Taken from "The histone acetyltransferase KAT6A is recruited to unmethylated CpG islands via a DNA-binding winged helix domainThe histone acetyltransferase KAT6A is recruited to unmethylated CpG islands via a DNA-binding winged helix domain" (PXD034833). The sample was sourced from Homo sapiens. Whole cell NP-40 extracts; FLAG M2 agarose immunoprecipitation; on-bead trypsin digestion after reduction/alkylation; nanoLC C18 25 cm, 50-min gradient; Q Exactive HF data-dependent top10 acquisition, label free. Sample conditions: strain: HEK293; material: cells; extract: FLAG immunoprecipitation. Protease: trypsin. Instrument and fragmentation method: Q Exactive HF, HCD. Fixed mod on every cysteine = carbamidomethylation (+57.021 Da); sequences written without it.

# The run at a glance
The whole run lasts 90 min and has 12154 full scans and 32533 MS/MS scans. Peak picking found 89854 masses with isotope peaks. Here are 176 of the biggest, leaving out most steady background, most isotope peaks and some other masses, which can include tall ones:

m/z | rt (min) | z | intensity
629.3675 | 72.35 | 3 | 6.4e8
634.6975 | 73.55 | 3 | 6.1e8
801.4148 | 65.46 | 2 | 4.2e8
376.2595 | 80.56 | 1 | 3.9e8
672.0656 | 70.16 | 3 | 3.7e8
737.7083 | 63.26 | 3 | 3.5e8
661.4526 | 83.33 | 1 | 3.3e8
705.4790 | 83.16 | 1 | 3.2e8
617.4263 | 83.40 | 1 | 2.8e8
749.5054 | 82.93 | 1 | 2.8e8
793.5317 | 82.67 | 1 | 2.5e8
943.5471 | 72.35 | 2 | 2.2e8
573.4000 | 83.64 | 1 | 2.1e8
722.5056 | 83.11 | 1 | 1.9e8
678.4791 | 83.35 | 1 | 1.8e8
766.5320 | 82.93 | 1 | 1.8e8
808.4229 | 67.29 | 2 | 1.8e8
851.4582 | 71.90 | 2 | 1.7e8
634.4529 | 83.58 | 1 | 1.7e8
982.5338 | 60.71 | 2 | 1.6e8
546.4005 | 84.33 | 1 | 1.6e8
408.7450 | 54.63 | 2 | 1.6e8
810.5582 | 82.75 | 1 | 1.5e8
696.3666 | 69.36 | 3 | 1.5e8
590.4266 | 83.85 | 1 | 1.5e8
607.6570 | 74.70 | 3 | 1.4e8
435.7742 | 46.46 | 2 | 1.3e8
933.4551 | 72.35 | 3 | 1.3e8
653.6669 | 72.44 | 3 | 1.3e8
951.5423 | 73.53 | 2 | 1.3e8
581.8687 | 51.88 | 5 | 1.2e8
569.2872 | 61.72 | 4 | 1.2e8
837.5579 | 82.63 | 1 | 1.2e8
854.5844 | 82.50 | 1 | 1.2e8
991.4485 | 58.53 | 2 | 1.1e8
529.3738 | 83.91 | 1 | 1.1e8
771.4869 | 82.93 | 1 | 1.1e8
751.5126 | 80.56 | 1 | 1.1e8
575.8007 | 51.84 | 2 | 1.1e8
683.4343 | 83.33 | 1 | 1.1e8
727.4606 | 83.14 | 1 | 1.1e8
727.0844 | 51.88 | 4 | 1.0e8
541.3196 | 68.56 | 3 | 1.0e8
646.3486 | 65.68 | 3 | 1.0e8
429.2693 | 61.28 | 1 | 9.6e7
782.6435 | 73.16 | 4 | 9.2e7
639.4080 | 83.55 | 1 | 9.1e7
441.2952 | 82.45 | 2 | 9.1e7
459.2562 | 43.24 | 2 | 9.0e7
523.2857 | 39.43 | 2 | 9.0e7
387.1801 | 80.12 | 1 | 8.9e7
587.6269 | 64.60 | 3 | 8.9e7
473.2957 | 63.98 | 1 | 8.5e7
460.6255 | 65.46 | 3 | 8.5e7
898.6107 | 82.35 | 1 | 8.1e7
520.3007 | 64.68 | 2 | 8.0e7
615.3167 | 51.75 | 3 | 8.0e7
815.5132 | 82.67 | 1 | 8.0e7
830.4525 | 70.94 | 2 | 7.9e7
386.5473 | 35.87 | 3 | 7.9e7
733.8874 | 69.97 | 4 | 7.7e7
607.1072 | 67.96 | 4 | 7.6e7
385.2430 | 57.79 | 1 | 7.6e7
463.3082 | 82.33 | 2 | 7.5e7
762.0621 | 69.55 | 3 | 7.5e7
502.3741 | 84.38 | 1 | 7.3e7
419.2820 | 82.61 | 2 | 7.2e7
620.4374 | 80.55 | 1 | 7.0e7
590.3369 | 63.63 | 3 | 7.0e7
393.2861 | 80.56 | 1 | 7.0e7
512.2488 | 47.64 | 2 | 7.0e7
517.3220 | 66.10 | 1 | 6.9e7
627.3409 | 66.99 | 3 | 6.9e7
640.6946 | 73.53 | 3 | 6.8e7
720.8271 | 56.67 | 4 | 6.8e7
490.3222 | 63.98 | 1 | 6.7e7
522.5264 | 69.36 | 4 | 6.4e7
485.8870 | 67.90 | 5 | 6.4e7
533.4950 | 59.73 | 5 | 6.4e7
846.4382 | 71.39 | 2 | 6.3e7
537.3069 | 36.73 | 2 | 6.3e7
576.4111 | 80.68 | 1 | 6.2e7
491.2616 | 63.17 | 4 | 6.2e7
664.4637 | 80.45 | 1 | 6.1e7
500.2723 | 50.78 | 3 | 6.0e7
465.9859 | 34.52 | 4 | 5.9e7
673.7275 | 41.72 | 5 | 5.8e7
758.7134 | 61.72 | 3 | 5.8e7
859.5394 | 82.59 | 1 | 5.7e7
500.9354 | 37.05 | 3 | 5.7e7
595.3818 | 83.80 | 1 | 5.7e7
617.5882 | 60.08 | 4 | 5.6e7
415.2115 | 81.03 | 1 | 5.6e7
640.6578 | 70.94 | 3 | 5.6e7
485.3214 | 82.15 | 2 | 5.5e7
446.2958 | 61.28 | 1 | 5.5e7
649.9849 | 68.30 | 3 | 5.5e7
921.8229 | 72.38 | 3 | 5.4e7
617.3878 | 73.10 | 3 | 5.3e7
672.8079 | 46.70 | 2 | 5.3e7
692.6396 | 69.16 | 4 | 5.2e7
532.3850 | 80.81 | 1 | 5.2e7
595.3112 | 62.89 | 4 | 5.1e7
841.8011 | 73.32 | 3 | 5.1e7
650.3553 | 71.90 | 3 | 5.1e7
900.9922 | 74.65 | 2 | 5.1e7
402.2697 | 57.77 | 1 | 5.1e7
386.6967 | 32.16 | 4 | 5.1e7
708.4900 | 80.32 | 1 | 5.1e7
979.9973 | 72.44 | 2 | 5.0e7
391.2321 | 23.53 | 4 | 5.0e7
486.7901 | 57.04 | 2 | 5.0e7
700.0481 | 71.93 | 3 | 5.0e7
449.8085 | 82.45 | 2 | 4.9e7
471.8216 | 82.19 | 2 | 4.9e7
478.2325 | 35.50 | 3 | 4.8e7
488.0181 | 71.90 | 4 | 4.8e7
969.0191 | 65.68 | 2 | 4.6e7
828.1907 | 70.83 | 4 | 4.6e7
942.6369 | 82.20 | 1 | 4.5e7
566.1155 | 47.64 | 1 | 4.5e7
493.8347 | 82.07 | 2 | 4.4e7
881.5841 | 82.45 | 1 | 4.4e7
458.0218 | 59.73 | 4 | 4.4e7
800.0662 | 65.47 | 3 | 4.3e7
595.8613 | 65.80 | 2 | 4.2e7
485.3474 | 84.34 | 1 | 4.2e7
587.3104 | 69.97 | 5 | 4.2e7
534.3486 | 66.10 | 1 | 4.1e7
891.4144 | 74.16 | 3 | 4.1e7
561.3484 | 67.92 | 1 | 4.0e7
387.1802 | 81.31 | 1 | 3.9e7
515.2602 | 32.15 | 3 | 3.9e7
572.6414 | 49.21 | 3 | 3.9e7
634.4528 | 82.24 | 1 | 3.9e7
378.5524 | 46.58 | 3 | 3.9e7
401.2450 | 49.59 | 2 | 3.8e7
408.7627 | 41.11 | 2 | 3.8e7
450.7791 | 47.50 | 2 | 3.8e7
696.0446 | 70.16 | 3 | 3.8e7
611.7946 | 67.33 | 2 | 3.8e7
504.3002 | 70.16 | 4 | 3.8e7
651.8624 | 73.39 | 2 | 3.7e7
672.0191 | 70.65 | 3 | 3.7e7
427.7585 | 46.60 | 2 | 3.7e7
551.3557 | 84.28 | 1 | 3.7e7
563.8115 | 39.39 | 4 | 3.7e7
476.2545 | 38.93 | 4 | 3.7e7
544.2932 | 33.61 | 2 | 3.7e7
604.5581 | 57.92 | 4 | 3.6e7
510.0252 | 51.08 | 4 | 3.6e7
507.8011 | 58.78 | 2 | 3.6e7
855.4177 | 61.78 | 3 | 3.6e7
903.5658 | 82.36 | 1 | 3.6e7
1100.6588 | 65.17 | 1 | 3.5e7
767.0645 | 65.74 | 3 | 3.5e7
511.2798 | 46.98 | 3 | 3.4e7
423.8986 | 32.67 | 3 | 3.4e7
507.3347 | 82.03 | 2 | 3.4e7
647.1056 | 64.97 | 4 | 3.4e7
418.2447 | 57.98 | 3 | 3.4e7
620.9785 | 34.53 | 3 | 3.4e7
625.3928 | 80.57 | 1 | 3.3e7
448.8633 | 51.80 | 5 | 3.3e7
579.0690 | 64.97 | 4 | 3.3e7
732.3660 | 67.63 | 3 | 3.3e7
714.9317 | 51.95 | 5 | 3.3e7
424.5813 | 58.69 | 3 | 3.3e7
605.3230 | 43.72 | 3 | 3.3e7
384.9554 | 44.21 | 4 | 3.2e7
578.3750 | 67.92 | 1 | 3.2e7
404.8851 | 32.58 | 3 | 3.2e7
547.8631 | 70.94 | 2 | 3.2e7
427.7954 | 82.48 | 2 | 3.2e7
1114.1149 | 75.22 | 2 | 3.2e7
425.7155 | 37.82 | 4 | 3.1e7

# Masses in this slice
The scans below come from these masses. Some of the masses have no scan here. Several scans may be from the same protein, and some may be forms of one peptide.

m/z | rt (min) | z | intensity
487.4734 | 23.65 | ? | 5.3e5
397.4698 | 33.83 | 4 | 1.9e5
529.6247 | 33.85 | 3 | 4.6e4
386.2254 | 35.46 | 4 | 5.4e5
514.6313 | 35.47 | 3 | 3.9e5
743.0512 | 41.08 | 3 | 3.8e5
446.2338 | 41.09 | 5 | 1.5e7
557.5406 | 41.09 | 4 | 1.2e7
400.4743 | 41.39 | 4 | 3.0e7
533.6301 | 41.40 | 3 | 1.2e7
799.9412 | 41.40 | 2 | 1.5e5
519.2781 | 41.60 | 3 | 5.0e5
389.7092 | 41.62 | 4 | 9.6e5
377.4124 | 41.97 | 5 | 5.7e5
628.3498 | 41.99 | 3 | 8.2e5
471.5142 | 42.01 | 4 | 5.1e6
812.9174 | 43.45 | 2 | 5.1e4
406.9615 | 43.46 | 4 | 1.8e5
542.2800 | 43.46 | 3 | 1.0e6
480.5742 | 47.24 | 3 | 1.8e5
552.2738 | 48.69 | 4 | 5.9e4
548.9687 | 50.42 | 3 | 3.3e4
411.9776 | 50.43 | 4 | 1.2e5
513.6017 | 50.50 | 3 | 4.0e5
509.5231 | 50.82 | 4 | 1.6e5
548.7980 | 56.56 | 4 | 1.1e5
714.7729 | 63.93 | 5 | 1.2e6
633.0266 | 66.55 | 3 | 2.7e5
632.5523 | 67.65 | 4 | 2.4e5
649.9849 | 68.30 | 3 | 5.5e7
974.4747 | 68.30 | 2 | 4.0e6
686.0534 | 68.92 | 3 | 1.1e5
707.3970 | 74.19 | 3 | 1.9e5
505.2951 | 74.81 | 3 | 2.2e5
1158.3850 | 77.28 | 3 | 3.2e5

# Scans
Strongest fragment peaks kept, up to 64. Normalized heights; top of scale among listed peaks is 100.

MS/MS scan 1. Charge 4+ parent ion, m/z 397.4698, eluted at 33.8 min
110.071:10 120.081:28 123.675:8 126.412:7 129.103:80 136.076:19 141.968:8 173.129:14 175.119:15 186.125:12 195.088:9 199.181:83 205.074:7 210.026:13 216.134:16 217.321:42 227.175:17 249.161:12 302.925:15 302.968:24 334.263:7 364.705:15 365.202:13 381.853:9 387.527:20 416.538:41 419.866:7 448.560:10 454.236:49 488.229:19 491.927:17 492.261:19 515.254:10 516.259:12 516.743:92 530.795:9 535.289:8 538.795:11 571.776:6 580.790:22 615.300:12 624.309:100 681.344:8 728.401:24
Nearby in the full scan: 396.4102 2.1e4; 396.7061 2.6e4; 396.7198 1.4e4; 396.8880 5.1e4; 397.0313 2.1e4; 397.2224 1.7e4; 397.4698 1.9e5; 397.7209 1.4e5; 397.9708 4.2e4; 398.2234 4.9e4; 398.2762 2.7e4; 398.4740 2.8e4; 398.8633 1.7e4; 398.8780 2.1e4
Ion assignments: 175.12 = y1; 488.23 = y7(2+); 516.74 = y8(2+); 580.79 = y9(2+); 387.53 = y9(3+); 624.31 = y10(2+); 416.54 = y10(3+); 454.24 = y11(3+); 491.93 = y12(3+); 227.18 = b2; 615.30 = y10-18(2+); 571.78 = b10-17(2+); 199.18 = a2; 186.13 = int(KG); 195.09 = int(GH); 216.13 = int(SK); 110.07 = immonium H; 136.08 = immonium Y; 492.26 = y12(3+) iso1
Proposed peptides:
1. LLLSKGHSCYRPR | 99%

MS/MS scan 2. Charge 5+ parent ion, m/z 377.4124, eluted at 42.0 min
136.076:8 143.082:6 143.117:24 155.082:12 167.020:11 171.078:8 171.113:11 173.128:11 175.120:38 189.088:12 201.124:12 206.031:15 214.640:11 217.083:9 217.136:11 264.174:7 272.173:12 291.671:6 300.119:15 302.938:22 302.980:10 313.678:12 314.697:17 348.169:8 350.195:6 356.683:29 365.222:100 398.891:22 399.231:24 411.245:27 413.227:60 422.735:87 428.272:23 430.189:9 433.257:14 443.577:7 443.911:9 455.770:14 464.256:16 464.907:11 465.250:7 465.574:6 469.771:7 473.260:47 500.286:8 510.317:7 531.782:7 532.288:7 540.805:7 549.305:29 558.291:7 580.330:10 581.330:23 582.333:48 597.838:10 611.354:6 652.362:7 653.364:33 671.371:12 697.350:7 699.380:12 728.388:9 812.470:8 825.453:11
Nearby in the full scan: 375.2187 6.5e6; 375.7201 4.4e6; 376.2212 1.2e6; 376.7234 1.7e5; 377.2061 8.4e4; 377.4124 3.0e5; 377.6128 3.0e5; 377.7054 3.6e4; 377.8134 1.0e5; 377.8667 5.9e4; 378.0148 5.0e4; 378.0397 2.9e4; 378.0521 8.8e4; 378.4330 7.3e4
Ion assignments: 175.12 = y1; 428.27 = y3; 214.64 = y3(2+); 264.17 = y4(2+); 314.70 = y5(2+); 365.22 = y6(2+); 422.74 = y7(2+); 473.26 = y8(2+); 558.29 = b5; 671.37 = b6; 825.45 = b8; 413.23 = b8(2+); 469.77 = b9(2+); 728.39 = b14(2+); 411.25 = y3-17; 510.32 = y4-17; 464.26 = y8-18(2+); 549.31 = y10-18(2+); 597.84 = y11-18(2+); 653.36 = b6-18; 143.12 = int(GL-28); 155.08 = int(PG); 171.11 = int(GL); 173.13 = int(TV-28); 189.09 = int(TD-28); 201.12 = int(TV); 217.08 = int(TD)
Proposed peptides:
1. KGEKDIPGLTDTTVPRR | 99%

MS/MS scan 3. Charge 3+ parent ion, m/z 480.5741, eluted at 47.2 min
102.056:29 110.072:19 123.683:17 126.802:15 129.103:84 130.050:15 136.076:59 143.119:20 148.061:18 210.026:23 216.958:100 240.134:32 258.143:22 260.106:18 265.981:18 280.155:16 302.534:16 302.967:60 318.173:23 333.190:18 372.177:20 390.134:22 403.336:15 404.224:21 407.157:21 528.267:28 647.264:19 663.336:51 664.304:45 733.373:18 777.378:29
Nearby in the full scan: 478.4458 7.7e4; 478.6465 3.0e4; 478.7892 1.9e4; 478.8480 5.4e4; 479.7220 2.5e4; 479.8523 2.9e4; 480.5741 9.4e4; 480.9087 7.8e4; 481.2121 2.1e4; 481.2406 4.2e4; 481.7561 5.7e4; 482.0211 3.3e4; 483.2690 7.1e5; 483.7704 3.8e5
Ion assignments: 148.06 = y1; 407.16 = y3; 664.30 = y5; 777.38 = y6; 663.34 = b5; 130.05 = y1-18; 390.13 = y3-17; 647.26 = y5-17; 372.18 = int(EEL); 102.06 = immonium E; 136.08 = immonium Y
Proposed peptides:
1. YKEELIEKMQE | 90%

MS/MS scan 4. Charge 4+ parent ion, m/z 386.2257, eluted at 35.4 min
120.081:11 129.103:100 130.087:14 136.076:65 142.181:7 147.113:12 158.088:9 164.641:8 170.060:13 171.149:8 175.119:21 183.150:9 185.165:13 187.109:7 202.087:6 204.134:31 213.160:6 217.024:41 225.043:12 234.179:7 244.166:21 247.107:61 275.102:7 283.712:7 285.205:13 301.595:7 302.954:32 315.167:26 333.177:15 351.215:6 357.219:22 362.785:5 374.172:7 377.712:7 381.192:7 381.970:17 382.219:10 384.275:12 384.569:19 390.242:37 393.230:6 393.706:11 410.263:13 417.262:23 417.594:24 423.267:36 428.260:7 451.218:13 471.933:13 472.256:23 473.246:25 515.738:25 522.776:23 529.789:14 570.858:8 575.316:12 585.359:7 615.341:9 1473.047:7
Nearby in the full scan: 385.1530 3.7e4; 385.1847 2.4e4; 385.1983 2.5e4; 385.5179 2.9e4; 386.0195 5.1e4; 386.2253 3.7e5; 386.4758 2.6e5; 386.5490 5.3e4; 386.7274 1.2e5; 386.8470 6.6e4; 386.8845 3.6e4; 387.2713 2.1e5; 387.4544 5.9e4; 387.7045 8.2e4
Ion assignments: 147.11 = y1; 204.13 = y2; 333.18 = y3; 575.32 = y5; 393.23 = y7(2+); 357.22 = y9(3+); 390.24 = y10(3+); 423.27 = y11(3+); 275.10 = b2; 374.17 = b3; 473.25 = b4; 129.10 = y1-18; 130.09 = y1-17; 187.11 = y2-17; 315.17 = y3-18; 158.09 = y3-18(2+); 247.11 = a2; 381.97 = parent-17(4+); 384.28 = int(VRK); 136.08 = immonium Y; 382.22 = parent-17(4+) iso1
Proposed peptides:
1. [Gln->pyro-Glu]-QYVVRKPLNKEGK | 98%

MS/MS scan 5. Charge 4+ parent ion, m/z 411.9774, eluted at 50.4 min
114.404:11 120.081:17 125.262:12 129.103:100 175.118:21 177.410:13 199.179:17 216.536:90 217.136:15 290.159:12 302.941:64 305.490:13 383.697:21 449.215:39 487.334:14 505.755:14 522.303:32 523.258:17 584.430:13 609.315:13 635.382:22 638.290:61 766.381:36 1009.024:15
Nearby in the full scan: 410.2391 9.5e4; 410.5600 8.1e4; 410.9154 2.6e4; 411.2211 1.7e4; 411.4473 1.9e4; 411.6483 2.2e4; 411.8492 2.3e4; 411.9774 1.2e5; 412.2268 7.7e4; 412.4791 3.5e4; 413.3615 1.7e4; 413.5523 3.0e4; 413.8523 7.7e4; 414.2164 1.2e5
Ion assignments: 175.12 = y1; 523.26 = y4; 638.29 = y5; 766.38 = y6; 383.70 = y6(2+); 449.22 = y7(2+); 505.76 = y8(2+); 522.30 = b5; 635.38 = b6; 199.18 = a2; 120.08 = immonium F
Proposed peptides:
1. LLHGTLIMKDSNFR | 99%

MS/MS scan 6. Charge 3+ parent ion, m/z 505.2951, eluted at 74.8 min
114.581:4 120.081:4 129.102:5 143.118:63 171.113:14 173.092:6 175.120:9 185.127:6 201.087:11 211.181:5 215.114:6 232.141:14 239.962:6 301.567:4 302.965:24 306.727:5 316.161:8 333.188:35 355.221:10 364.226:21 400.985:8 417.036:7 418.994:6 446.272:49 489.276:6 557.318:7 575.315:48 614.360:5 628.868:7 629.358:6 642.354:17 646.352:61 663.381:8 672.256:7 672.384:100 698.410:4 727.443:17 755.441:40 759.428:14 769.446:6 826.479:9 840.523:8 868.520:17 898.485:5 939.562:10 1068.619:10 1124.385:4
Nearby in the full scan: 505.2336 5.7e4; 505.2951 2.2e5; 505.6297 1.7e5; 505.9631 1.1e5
Ion assignments: 175.12 = y1; 232.14 = y2; 333.19 = y3; 446.27 = y4; 575.32 = y5; 646.35 = y6; 759.43 = y7; 628.87 = y11(2+); 672.38 = y12(2+); 171.11 = b2; 642.35 = b6; 755.44 = b7; 868.52 = b8; 939.56 = b9; 215.11 = y2-17; 316.16 = y3-17; 663.38 = y12-18(2+); 143.12 = a2; 614.36 = a6; 727.44 = a7; 173.09 = int(AE-28); 185.13 = int(LA); 201.09 = int(AE)
Proposed peptides:
1. GLSVREILAELTGR | 99%

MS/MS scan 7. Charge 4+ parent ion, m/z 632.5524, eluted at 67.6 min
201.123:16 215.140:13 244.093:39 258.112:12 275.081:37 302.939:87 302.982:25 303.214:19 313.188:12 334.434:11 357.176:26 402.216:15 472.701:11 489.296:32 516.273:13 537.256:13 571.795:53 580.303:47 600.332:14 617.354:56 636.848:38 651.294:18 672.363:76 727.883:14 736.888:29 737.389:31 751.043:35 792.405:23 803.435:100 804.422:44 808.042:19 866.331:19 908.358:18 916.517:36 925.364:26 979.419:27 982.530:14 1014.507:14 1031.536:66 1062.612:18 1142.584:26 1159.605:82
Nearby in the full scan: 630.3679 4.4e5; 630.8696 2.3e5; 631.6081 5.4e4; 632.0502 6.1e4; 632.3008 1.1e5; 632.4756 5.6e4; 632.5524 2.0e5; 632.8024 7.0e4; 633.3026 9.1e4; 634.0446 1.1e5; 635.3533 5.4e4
Ion assignments: 303.21 = y2; 489.30 = y3; 617.35 = y4; 803.44 = y5; 402.22 = y5(2+); 916.52 = y6; 1031.54 = y7; 516.27 = y7(2+); 1159.61 = y8; 580.30 = y8(2+); 636.85 = y9(2+); 672.36 = y10(2+); 736.89 = y11(2+); 751.04 = y17(3+); 275.08 = b2; 925.36 = b7; 600.33 = y4-17; 1014.51 = y7-17; 1142.58 = y8-17; 571.80 = y8-17(2+); 727.88 = y11-18(2+); 792.41 = y12-17(2+); 244.09 = int(DQ); 313.19 = int(AIQ); 357.18 = int(IQD); 737.39 = y11(2+) iso1
Proposed peptides:
1. NCFRMTDQEAIQDLWQWRK with an M+2 precursor | 99%

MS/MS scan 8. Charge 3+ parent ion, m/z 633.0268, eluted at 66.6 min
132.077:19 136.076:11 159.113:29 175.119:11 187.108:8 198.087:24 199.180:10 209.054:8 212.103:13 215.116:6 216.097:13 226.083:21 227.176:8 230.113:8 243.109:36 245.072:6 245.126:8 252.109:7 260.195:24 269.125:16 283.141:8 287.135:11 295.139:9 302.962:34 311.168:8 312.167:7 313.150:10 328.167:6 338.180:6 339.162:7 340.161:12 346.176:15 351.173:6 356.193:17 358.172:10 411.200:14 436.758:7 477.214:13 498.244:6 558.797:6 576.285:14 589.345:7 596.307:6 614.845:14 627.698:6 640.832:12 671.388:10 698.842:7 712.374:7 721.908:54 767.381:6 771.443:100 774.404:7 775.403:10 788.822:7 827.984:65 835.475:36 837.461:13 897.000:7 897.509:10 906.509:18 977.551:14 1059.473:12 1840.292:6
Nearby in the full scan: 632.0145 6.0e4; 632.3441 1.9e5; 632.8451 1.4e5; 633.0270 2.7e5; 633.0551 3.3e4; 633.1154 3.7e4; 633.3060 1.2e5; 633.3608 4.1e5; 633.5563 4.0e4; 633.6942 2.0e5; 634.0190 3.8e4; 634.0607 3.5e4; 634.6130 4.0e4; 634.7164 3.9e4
Ion assignments: 175.12 = y1; 436.76 = y7(2+); 614.85 = y10(2+); 671.39 = y11(2+); 721.91 = y12(2+); 771.44 = y13(2+); 827.98 = y14(2+); 243.11 = b2; 356.19 = b3; 245.13 = y2-17; 226.08 = b2-17; 338.18 = b3-18; 339.16 = b3-17; 215.12 = a2
Proposed peptides:
1. NQIVTILQDRLNQVSR | 90%

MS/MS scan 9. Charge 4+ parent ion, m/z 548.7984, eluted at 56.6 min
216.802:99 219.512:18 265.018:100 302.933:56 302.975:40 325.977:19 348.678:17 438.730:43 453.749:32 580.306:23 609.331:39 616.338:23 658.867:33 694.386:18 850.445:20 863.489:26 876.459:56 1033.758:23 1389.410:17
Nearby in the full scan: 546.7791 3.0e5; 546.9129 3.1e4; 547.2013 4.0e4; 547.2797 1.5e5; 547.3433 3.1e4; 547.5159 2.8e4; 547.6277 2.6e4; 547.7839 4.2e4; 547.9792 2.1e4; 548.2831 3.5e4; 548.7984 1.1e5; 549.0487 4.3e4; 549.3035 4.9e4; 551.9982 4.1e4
Ion assignments: 616.34 = y5; 876.46 = y7; 438.73 = y7(2+); 863.49 = b7; 609.33 = b10(2+); 658.87 = b11(2+)
Proposed peptides:
1. EKLLEHLPQEVPYNVQQK | 60%

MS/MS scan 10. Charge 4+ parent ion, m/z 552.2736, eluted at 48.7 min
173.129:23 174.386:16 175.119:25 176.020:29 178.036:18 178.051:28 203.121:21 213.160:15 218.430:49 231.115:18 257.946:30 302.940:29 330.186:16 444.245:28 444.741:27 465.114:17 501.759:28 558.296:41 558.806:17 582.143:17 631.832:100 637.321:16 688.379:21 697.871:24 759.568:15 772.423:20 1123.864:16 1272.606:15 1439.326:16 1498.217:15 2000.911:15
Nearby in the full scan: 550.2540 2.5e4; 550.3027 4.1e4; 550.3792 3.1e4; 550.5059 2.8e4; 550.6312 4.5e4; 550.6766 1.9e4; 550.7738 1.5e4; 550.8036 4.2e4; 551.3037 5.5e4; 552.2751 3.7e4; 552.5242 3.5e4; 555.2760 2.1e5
Ion assignments: 175.12 = y1; 444.25 = y7(2+); 501.76 = y8(2+); 558.30 = y9(2+); 631.83 = y10(2+); 688.38 = y11(2+); 173.13 = a2
Proposed peptides:
1. TVEEEDQIFLDGQENKRR | 90%

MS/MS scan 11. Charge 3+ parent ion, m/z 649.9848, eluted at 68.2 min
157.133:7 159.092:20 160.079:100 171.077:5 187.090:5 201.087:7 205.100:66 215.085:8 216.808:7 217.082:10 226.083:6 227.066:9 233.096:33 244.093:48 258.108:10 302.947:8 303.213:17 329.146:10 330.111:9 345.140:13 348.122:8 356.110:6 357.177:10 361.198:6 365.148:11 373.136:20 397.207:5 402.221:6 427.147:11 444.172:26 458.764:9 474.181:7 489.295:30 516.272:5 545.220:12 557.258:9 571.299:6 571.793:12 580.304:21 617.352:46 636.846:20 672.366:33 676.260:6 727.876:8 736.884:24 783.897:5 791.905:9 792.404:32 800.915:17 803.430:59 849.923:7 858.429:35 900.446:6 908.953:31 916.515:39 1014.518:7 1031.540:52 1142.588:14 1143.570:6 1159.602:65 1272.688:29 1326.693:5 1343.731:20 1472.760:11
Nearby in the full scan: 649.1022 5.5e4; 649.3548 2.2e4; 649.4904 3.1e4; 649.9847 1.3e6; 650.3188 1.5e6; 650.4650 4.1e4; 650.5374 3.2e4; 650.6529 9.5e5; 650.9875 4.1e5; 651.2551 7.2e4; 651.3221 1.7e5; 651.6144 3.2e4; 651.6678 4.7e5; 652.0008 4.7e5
Ion assignments: 303.21 = y2; 489.30 = y3; 617.35 = y4; 803.43 = y5; 402.22 = y5(2+); 916.52 = y6; 458.76 = y6(2+); 1031.54 = y7; 516.27 = y7(2+); 1159.60 = y8; 580.30 = y8(2+); 1272.69 = y9; 636.85 = y9(2+); 1343.73 = y10; 672.37 = y10(2+); 1472.76 = y11; 736.88 = y11(2+); 800.92 = y12(2+); 858.43 = y13(2+); 908.95 = y14(2+); 233.10 = b2; 348.12 = b3; 676.26 = b6; 1014.52 = y7-17; 1142.59 = y8-17; 571.30 = y8-18(2+); 571.79 = y8-17(2+); 1326.69 = y10-17; 727.88 = y11-18(2+); 791.91 = y12-18(2+); 792.40 = y12-17(2+); 849.92 = y13-17(2+); 900.45 = y14-17(2+); 215.09 = b2-18; 330.11 = b3-18; 205.10 = a2; 201.09 = int(EA); 217.08 = int(TD); 244.09 = int(DQ); 258.11 = int(QE); 329.15 = int(QEA); 345.14 = int(TDQ); 357.18 = int(IQD); 373.14 = int(DQE); 444.17 = int(DQEA); 474.18 = int(TDQE); 159.09 = immonium W
Proposed peptides:
1. MTDQEAIQDLWQWRK | 99%

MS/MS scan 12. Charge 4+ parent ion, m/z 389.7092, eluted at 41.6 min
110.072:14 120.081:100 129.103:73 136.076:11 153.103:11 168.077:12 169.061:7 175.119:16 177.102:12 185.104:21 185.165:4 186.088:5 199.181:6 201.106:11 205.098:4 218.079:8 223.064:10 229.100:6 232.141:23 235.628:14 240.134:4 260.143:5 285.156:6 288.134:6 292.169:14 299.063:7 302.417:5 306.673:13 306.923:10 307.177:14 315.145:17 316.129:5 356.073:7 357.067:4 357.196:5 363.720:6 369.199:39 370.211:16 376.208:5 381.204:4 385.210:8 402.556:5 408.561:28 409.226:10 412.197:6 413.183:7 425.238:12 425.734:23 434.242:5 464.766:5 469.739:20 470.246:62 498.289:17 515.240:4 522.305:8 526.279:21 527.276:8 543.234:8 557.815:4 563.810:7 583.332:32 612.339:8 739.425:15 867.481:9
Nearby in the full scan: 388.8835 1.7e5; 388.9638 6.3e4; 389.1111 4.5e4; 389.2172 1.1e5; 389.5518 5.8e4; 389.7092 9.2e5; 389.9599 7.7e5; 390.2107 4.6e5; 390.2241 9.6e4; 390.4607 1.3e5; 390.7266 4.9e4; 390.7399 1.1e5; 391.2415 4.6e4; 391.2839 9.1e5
Ion assignments: 175.12 = y1; 232.14 = y2; 369.20 = y3; 185.10 = y3(2+); 470.25 = y4; 235.63 = y4(2+); 583.33 = y5; 292.17 = y5(2+); 739.43 = y7; 370.21 = y7(2+); 867.48 = y8; 434.24 = y8(2+); 498.29 = y9(2+); 563.81 = y10(2+); 376.21 = y10(3+); 612.34 = y11(2+); 408.56 = y11(3+); 306.67 = y11(4+); 186.09 = b2; 425.24 = y8-18(2+); 425.73 = y8-17(2+); 168.08 = b2-18; 169.06 = b2-17; 315.15 = b3-18; 316.13 = b3-17; 412.20 = b4-18; 413.18 = b4-17; 543.23 = b5-18; 385.21 = parent-18(4+); 177.10 = int(GF-28); 201.11 = int(PM-28); 205.10 = int(GF); 229.10 = int(PM); 260.14 = int(MK); 285.16 = int(QGV); 357.20 = int(PMK); 110.07 = immonium H; 120.08 = immonium F; 306.92 = y11(4+) iso1
Proposed peptides:
1. QGFPMKQGVLTHGR | 99%

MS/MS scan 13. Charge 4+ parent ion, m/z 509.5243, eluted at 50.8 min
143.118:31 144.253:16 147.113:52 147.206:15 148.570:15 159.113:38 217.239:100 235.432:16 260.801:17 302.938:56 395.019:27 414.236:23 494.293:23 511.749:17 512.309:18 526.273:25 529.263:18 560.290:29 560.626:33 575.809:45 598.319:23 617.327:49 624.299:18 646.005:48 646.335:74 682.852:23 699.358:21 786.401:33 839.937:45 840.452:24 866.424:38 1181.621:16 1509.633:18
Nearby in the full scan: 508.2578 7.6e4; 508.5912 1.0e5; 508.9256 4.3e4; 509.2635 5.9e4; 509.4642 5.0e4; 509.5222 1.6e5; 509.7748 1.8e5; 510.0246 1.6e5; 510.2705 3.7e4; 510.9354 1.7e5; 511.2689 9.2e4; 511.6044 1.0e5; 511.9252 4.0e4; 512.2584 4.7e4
Ion assignments: 147.11 = y1; 494.29 = y4; 866.42 = y7; 526.27 = y9(2+); 575.81 = y10(2+); 682.85 = y12(2+); 839.94 = y15(2+); 560.29 = y15(3+); 646.01 = y18(3+); 414.24 = b5; 159.11 = a2; 560.63 = y15(3+) iso1; 646.34 = y18(3+) iso1
Proposed peptides:
1. VSGLGEKVDVGKDQEFTVK | 99%

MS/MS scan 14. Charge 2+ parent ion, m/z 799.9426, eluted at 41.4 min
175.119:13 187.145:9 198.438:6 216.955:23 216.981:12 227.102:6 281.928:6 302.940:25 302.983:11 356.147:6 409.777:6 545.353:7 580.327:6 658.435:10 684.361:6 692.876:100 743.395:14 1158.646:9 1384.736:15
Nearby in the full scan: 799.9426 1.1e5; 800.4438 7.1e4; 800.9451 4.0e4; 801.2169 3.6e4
Ion assignments: 175.12 = y1; 545.35 = y4; 658.44 = y5; 1158.65 = y9; 1384.74 = y11; 692.88 = y11(2+); 743.40 = y12(2+); 684.36 = y11-17(2+); 187.15 = a2; 227.10 = int(PE); 356.15 = int(PEE)
Proposed peptides:
1. LTPEEEEILNKKR | 99%

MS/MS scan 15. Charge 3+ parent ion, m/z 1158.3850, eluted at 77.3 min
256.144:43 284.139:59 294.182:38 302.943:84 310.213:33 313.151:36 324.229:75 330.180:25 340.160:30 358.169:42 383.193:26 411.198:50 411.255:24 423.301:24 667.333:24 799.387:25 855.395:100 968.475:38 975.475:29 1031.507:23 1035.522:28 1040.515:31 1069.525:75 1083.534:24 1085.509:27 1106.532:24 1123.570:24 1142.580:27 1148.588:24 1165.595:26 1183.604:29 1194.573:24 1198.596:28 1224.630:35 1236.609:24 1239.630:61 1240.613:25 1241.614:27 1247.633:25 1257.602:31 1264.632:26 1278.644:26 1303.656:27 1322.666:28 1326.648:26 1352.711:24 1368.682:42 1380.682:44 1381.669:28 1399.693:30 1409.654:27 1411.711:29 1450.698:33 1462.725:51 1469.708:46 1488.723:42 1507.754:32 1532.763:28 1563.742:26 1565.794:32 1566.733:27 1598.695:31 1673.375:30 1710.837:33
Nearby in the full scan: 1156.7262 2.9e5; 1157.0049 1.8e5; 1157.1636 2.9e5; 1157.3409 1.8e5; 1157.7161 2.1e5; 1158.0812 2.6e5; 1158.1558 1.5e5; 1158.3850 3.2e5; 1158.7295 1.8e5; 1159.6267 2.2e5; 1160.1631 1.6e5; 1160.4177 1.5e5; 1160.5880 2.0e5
Ion assignments: nothing assigned
Proposed peptides: no confident match

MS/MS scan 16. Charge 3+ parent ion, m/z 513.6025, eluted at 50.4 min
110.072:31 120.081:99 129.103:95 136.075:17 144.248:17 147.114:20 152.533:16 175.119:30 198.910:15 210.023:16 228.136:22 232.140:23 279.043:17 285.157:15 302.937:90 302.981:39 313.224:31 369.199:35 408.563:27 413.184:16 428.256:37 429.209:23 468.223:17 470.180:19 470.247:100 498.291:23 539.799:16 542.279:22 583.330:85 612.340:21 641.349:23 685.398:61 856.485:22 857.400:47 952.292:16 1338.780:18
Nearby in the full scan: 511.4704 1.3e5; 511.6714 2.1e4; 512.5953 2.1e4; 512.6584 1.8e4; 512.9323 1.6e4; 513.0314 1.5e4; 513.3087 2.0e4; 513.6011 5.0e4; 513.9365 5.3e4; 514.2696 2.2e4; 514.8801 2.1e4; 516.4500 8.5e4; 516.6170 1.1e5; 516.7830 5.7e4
Against scan 12, the neutral mass is about 17.02 Da lighter. Recurring here: scan 12's y1, y2, y3, y4, y5, y9(2+), y11(2+) and y11(3+).
Ion assignments: 175.12 = y1; 232.14 = y2; 369.20 = y3; 470.25 = y4; 583.33 = y5; 498.29 = y9(2+); 612.34 = y11(2+); 408.56 = y11(3+); 413.18 = b4; 857.40 = b8; 429.21 = b8(2+); 285.16 = int(QGV); 542.28 = int(PMKQG); 641.35 = int(PMKQGV); 110.07 = immonium H; 120.08 = immonium F
Proposed peptides:
1. [Gln->pyro-Glu]-QGFPMKQGVLTHGR | 99%

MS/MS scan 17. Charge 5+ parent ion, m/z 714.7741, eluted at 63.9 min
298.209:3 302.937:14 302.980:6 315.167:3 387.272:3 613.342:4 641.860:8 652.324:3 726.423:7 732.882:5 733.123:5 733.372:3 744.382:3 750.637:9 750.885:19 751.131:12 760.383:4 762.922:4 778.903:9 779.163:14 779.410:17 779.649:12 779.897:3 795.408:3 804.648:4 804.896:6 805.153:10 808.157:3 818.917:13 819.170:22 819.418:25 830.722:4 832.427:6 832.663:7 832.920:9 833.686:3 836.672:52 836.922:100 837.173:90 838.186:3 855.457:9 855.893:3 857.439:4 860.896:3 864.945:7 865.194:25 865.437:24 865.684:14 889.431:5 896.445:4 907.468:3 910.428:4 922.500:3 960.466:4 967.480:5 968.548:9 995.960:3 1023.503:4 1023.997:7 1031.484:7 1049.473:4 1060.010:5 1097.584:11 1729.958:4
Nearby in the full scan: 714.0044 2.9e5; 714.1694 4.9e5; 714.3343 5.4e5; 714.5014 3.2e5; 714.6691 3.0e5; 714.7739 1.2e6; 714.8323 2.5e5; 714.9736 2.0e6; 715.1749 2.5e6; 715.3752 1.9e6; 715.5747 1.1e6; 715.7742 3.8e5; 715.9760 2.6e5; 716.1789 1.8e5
Ion assignments: 726.42 = y5; 855.46 = y6; 968.55 = y7; 1097.58 = y8; 613.34 = y9(2+); 641.86 = y10(2+); 762.92 = y12(2+); 922.50 = y15(2+); 298.21 = b3; 1023.50 = b19(2+); 1024.00 = b19(2+) iso1
Proposed peptides:
1. LLACIASRPGQCGRADGYVLEGKELEFYLRK | 90%

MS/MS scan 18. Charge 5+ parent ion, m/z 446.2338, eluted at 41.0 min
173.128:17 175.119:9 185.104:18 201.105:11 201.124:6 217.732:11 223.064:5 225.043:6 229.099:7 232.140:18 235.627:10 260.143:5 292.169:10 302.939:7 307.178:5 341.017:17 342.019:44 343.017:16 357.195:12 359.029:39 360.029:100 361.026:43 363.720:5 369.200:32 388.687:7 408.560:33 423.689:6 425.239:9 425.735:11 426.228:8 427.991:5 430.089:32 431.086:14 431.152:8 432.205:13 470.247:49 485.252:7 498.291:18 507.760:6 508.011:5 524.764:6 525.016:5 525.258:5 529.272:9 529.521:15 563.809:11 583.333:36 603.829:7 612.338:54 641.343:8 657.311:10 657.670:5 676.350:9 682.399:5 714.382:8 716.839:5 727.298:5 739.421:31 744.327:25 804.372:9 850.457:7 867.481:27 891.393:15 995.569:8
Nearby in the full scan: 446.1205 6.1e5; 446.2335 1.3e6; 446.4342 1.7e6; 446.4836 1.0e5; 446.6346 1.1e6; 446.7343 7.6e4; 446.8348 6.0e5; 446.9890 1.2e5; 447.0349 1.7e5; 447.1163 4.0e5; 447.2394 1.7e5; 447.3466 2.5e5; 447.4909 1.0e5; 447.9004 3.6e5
Compared with scan 12, this peptide measures about 671.32 Da heavier. The peaks in common include scan 12's y5, y5(2+), y7, y8, y9(2+), y10(2+), y11(2+) and y11(3+).
Ion assignments: 175.12 = y1; 232.14 = y2; 369.20 = y3; 185.10 = y3(2+); 470.25 = y4; 235.63 = y4(2+); 583.33 = y5; 292.17 = y5(2+); 682.40 = y6; 739.42 = y7; 867.48 = y8; 995.57 = y9; 498.29 = y9(2+); 563.81 = y10(2+); 612.34 = y11(2+); 408.56 = y11(3+); 714.38 = y13(2+); 676.35 = y19(3+); 201.12 = b2; 850.46 = y8-17; 425.24 = y8-18(2+); 425.74 = y8-17(2+); 603.83 = y11-17(2+); 173.13 = a2; 201.11 = int(PM-28); 229.10 = int(PM); 260.14 = int(MK); 357.20 = int(PMK); 485.25 = int(PMKQ); 641.34 = int(PMKQGV)
Proposed peptides:
1. ISGGNDKQGFPMKQGVLTHGR | 99%

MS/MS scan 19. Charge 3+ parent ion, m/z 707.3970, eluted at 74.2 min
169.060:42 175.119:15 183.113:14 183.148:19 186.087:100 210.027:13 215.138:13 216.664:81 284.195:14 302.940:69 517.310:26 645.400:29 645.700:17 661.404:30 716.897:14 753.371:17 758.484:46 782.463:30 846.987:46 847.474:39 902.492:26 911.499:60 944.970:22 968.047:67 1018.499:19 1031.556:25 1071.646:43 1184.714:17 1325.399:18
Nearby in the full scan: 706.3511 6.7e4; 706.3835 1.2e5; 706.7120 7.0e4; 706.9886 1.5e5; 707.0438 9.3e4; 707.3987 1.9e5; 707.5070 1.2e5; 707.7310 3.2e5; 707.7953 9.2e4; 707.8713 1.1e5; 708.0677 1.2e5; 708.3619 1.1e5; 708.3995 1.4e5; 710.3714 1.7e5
Ion assignments: 175.12 = y1; 517.31 = y4; 645.40 = y5; 758.48 = y6; 1071.65 = y9; 1184.71 = y10; 661.40 = y11(2+); 782.46 = y13(2+); 846.99 = y14(2+); 911.50 = y15(2+); 968.05 = y16(2+); 645.70 = y16(3+); 186.09 = b2; 902.49 = y15-18(2+); 169.06 = b2-17
Proposed peptides:
1. GQIEELEHLAEILKTQLR | 99%

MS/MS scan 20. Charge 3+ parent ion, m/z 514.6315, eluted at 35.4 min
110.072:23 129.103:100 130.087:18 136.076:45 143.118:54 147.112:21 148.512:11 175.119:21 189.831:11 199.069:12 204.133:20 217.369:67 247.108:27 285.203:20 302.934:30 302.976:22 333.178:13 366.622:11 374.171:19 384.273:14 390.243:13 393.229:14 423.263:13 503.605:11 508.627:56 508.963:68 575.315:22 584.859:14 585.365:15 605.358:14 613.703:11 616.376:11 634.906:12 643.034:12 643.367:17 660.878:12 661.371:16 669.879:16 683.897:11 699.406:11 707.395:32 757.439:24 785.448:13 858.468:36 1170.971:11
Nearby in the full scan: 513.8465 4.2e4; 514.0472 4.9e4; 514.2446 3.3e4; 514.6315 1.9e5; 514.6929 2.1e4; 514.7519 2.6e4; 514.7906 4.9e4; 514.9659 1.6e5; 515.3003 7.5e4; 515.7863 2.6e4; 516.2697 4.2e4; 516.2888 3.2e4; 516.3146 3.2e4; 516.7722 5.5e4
The same neutral mass as scan 4, at another charge and at about the same time. The peaks in common include that scan's b3, y1, y2, y3, y5, y7(2+), y10(3+) and y11(3+).
Ion assignments: 147.11 = y1; 204.13 = y2; 333.18 = y3; 575.32 = y5; 785.45 = y7; 393.23 = y7(2+); 584.86 = y10(2+); 390.24 = y10(3+); 423.26 = y11(3+); 374.17 = b3; 757.44 = b6; 605.36 = b10(2+); 669.88 = b11(2+); 129.10 = y1-18; 130.09 = y1-17; 660.88 = b11-18(2+); 661.37 = b11-17(2+); 247.11 = a2; 508.63 = parent-18(3+); 508.96 = parent-17(3+); 285.20 = int(RK); 384.27 = int(VRK); 136.08 = immonium Y; 585.37 = y10(2+) iso1
Proposed peptides:
1. [Gln->pyro-Glu]-QYVVRKPLNKEGK | 99%

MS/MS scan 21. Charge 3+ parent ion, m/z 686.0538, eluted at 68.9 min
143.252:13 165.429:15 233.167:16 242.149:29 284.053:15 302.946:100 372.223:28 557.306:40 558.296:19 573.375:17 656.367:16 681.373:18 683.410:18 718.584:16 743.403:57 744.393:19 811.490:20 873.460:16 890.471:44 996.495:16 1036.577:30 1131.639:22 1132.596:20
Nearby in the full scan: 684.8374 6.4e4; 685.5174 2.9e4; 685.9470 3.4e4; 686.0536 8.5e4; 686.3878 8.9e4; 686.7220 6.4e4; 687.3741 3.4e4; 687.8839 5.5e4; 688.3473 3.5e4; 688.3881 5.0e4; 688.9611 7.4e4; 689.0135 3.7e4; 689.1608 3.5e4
Ion assignments: 372.22 = y4; 557.31 = y6; 656.37 = y7; 743.40 = y8; 890.47 = y9; 1132.60 = y11; 242.15 = b2
Proposed peptides:
1. IQEIQKAIELFSVGQGPAK | 90%

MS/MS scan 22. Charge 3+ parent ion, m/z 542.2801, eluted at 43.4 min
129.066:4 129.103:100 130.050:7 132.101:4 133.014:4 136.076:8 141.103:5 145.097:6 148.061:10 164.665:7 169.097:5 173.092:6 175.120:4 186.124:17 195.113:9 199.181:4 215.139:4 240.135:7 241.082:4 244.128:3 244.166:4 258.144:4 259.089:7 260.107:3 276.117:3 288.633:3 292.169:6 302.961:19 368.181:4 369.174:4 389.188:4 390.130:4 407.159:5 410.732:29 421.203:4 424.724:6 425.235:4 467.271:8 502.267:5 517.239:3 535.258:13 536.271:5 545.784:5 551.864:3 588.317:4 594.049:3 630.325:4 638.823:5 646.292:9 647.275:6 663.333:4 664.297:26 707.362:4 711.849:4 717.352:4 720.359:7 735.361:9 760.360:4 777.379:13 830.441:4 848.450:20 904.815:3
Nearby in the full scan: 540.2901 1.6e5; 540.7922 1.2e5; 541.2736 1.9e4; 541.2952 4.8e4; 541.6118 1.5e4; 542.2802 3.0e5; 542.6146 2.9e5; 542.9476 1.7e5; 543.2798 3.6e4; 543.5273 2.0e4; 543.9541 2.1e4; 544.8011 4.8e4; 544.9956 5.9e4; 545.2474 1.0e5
Compared with scan 3, this peptide measures about 185.12 Da heavier. Shared peaks include that scan's y1, y3, y5 and y6. Shifted by that mass: that scan's b5 to 848.45 (b7 here).
Ion assignments: 148.06 = y1; 276.12 = y2; 407.16 = y3; 535.26 = y4; 664.30 = y5; 777.38 = y6; 389.19 = y6(2+); 638.82 = y10(2+); 720.36 = y11(2+); 186.12 = b2; 735.36 = b6; 368.18 = b6(2+); 848.45 = b7; 424.72 = b7(2+); 545.78 = b9(2+); 130.05 = y1-18; 259.09 = y2-17; 390.13 = y3-17; 517.24 = y4-18; 646.29 = y5-18; 647.28 = y5-17; 760.36 = y6-17; 630.33 = y10-17(2+); 711.85 = y11-17(2+); 169.10 = b2-17; 588.32 = b5-18; 717.35 = b6-18; 830.44 = b7-18; 536.27 = parent-18(3+); 240.14 = int(KE-18); 258.14 = int(KE); 260.11 = int(MQ); 502.27 = int(IEKM); 136.08 = immonium Y
Proposed peptides:
1. GKYKEELIEKMQE | 99%

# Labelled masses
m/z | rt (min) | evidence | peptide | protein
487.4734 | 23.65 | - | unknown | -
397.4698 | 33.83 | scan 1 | LLLSKGHSCYRPR | RPS6
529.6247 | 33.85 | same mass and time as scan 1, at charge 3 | LLLSKGHSCYRPR | RPS6
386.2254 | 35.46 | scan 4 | [Gln->pyro-Glu]-QYVVRKPLNKEGK | RPS6
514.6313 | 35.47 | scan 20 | [Gln->pyro-Glu]-QYVVRKPLNKEGK | RPS6
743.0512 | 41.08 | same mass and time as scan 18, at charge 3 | ISGGNDKQGFPMKQGVLTHGR | RPS6
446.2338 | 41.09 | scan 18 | ISGGNDKQGFPMKQGVLTHGR | RPS6
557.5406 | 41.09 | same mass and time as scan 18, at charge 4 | ISGGNDKQGFPMKQGVLTHGR | RPS6
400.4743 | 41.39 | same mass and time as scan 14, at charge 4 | LTPEEEEILNKKR | RPS8
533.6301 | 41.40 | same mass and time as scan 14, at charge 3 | LTPEEEEILNKKR | RPS8
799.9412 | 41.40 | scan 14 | LTPEEEEILNKKR | RPS8
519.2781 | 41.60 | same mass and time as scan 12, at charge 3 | QGFPMKQGVLTHGR | RPS6
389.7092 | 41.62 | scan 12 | QGFPMKQGVLTHGR | RPS6
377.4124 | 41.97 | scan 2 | KGEKDIPGLTDTTVPRR | RPS6
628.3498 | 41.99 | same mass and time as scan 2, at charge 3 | KGEKDIPGLTDTTVPRR | RPS6
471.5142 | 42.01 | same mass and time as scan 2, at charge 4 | KGEKDIPGLTDTTVPRR | RPS6
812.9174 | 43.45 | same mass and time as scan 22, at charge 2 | GKYKEELIEKMQE | RPL26L1
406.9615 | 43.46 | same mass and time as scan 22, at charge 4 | GKYKEELIEKMQE | RPL26L1
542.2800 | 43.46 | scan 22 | GKYKEELIEKMQE | RPL26L1
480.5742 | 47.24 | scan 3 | YKEELIEKMQE | RPL26L1
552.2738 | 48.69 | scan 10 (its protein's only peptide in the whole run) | TVEEEDQIFLDGQENKRR | POM121C (or a close relative) (rests on one peptide)
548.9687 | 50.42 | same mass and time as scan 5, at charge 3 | LLHGTLIMKDSNFR | INTS11
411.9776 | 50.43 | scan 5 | LLHGTLIMKDSNFR | INTS11
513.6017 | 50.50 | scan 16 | [Gln->pyro-Glu]-QGFPMKQGVLTHGR | RPS6
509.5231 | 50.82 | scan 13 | VSGLGEKVDVGKDQEFTVK | FLNA
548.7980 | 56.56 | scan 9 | EKLLEHLPQEVPYNVQQK (uncertain) | ERAL1, if the peptide is right
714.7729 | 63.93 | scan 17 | LLACIASRPGQCGRADGYVLEGKELEFYLRK | RPS8
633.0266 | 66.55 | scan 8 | NQIVTILQDRLNQVSR | CDC6
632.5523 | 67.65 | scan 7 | NCFRMTDQEAIQDLWQWRK with an M+2 precursor | NPM1
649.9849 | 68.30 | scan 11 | MTDQEAIQDLWQWRK | NPM1
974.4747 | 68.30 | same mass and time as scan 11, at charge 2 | MTDQEAIQDLWQWRK | NPM1
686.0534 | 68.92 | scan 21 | IQEIQKAIELFSVGQGPAK | NMT1
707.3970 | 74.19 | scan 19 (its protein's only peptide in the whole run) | GQIEELEHLAEILKTQLR | RPGRIP1L (rests on one peptide)
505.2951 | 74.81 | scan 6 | GLSVREILAELTGR | PDHA1
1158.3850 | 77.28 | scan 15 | unknown | -

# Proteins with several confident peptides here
- Scans 1, 2, 4, 12, 16, 18 and 20: 5 peptides of Small ribosomal subunit protein eS6 (RPS6, P62753). These scans cover residues 52-72, 75-87, 116-132 and 155-167 of its 249 residues.
- Scans 3 and 22: 2 peptides of Ribosomal protein uL24-like (RPL26L1, Q9UNX3). These scans cover residues 133-145 of its 145 residues.
- Scans 7 and 11: 2 peptides of Nucleophosmin (NPM1, P06748). These scans cover residues 274-292 of its 294 residues.
- Scans 14 and 17: 2 peptides of Small ribosomal subunit protein eS8 (RPS8, P62241). These scans cover residues 129-141 and 171-201 of its 208 residues.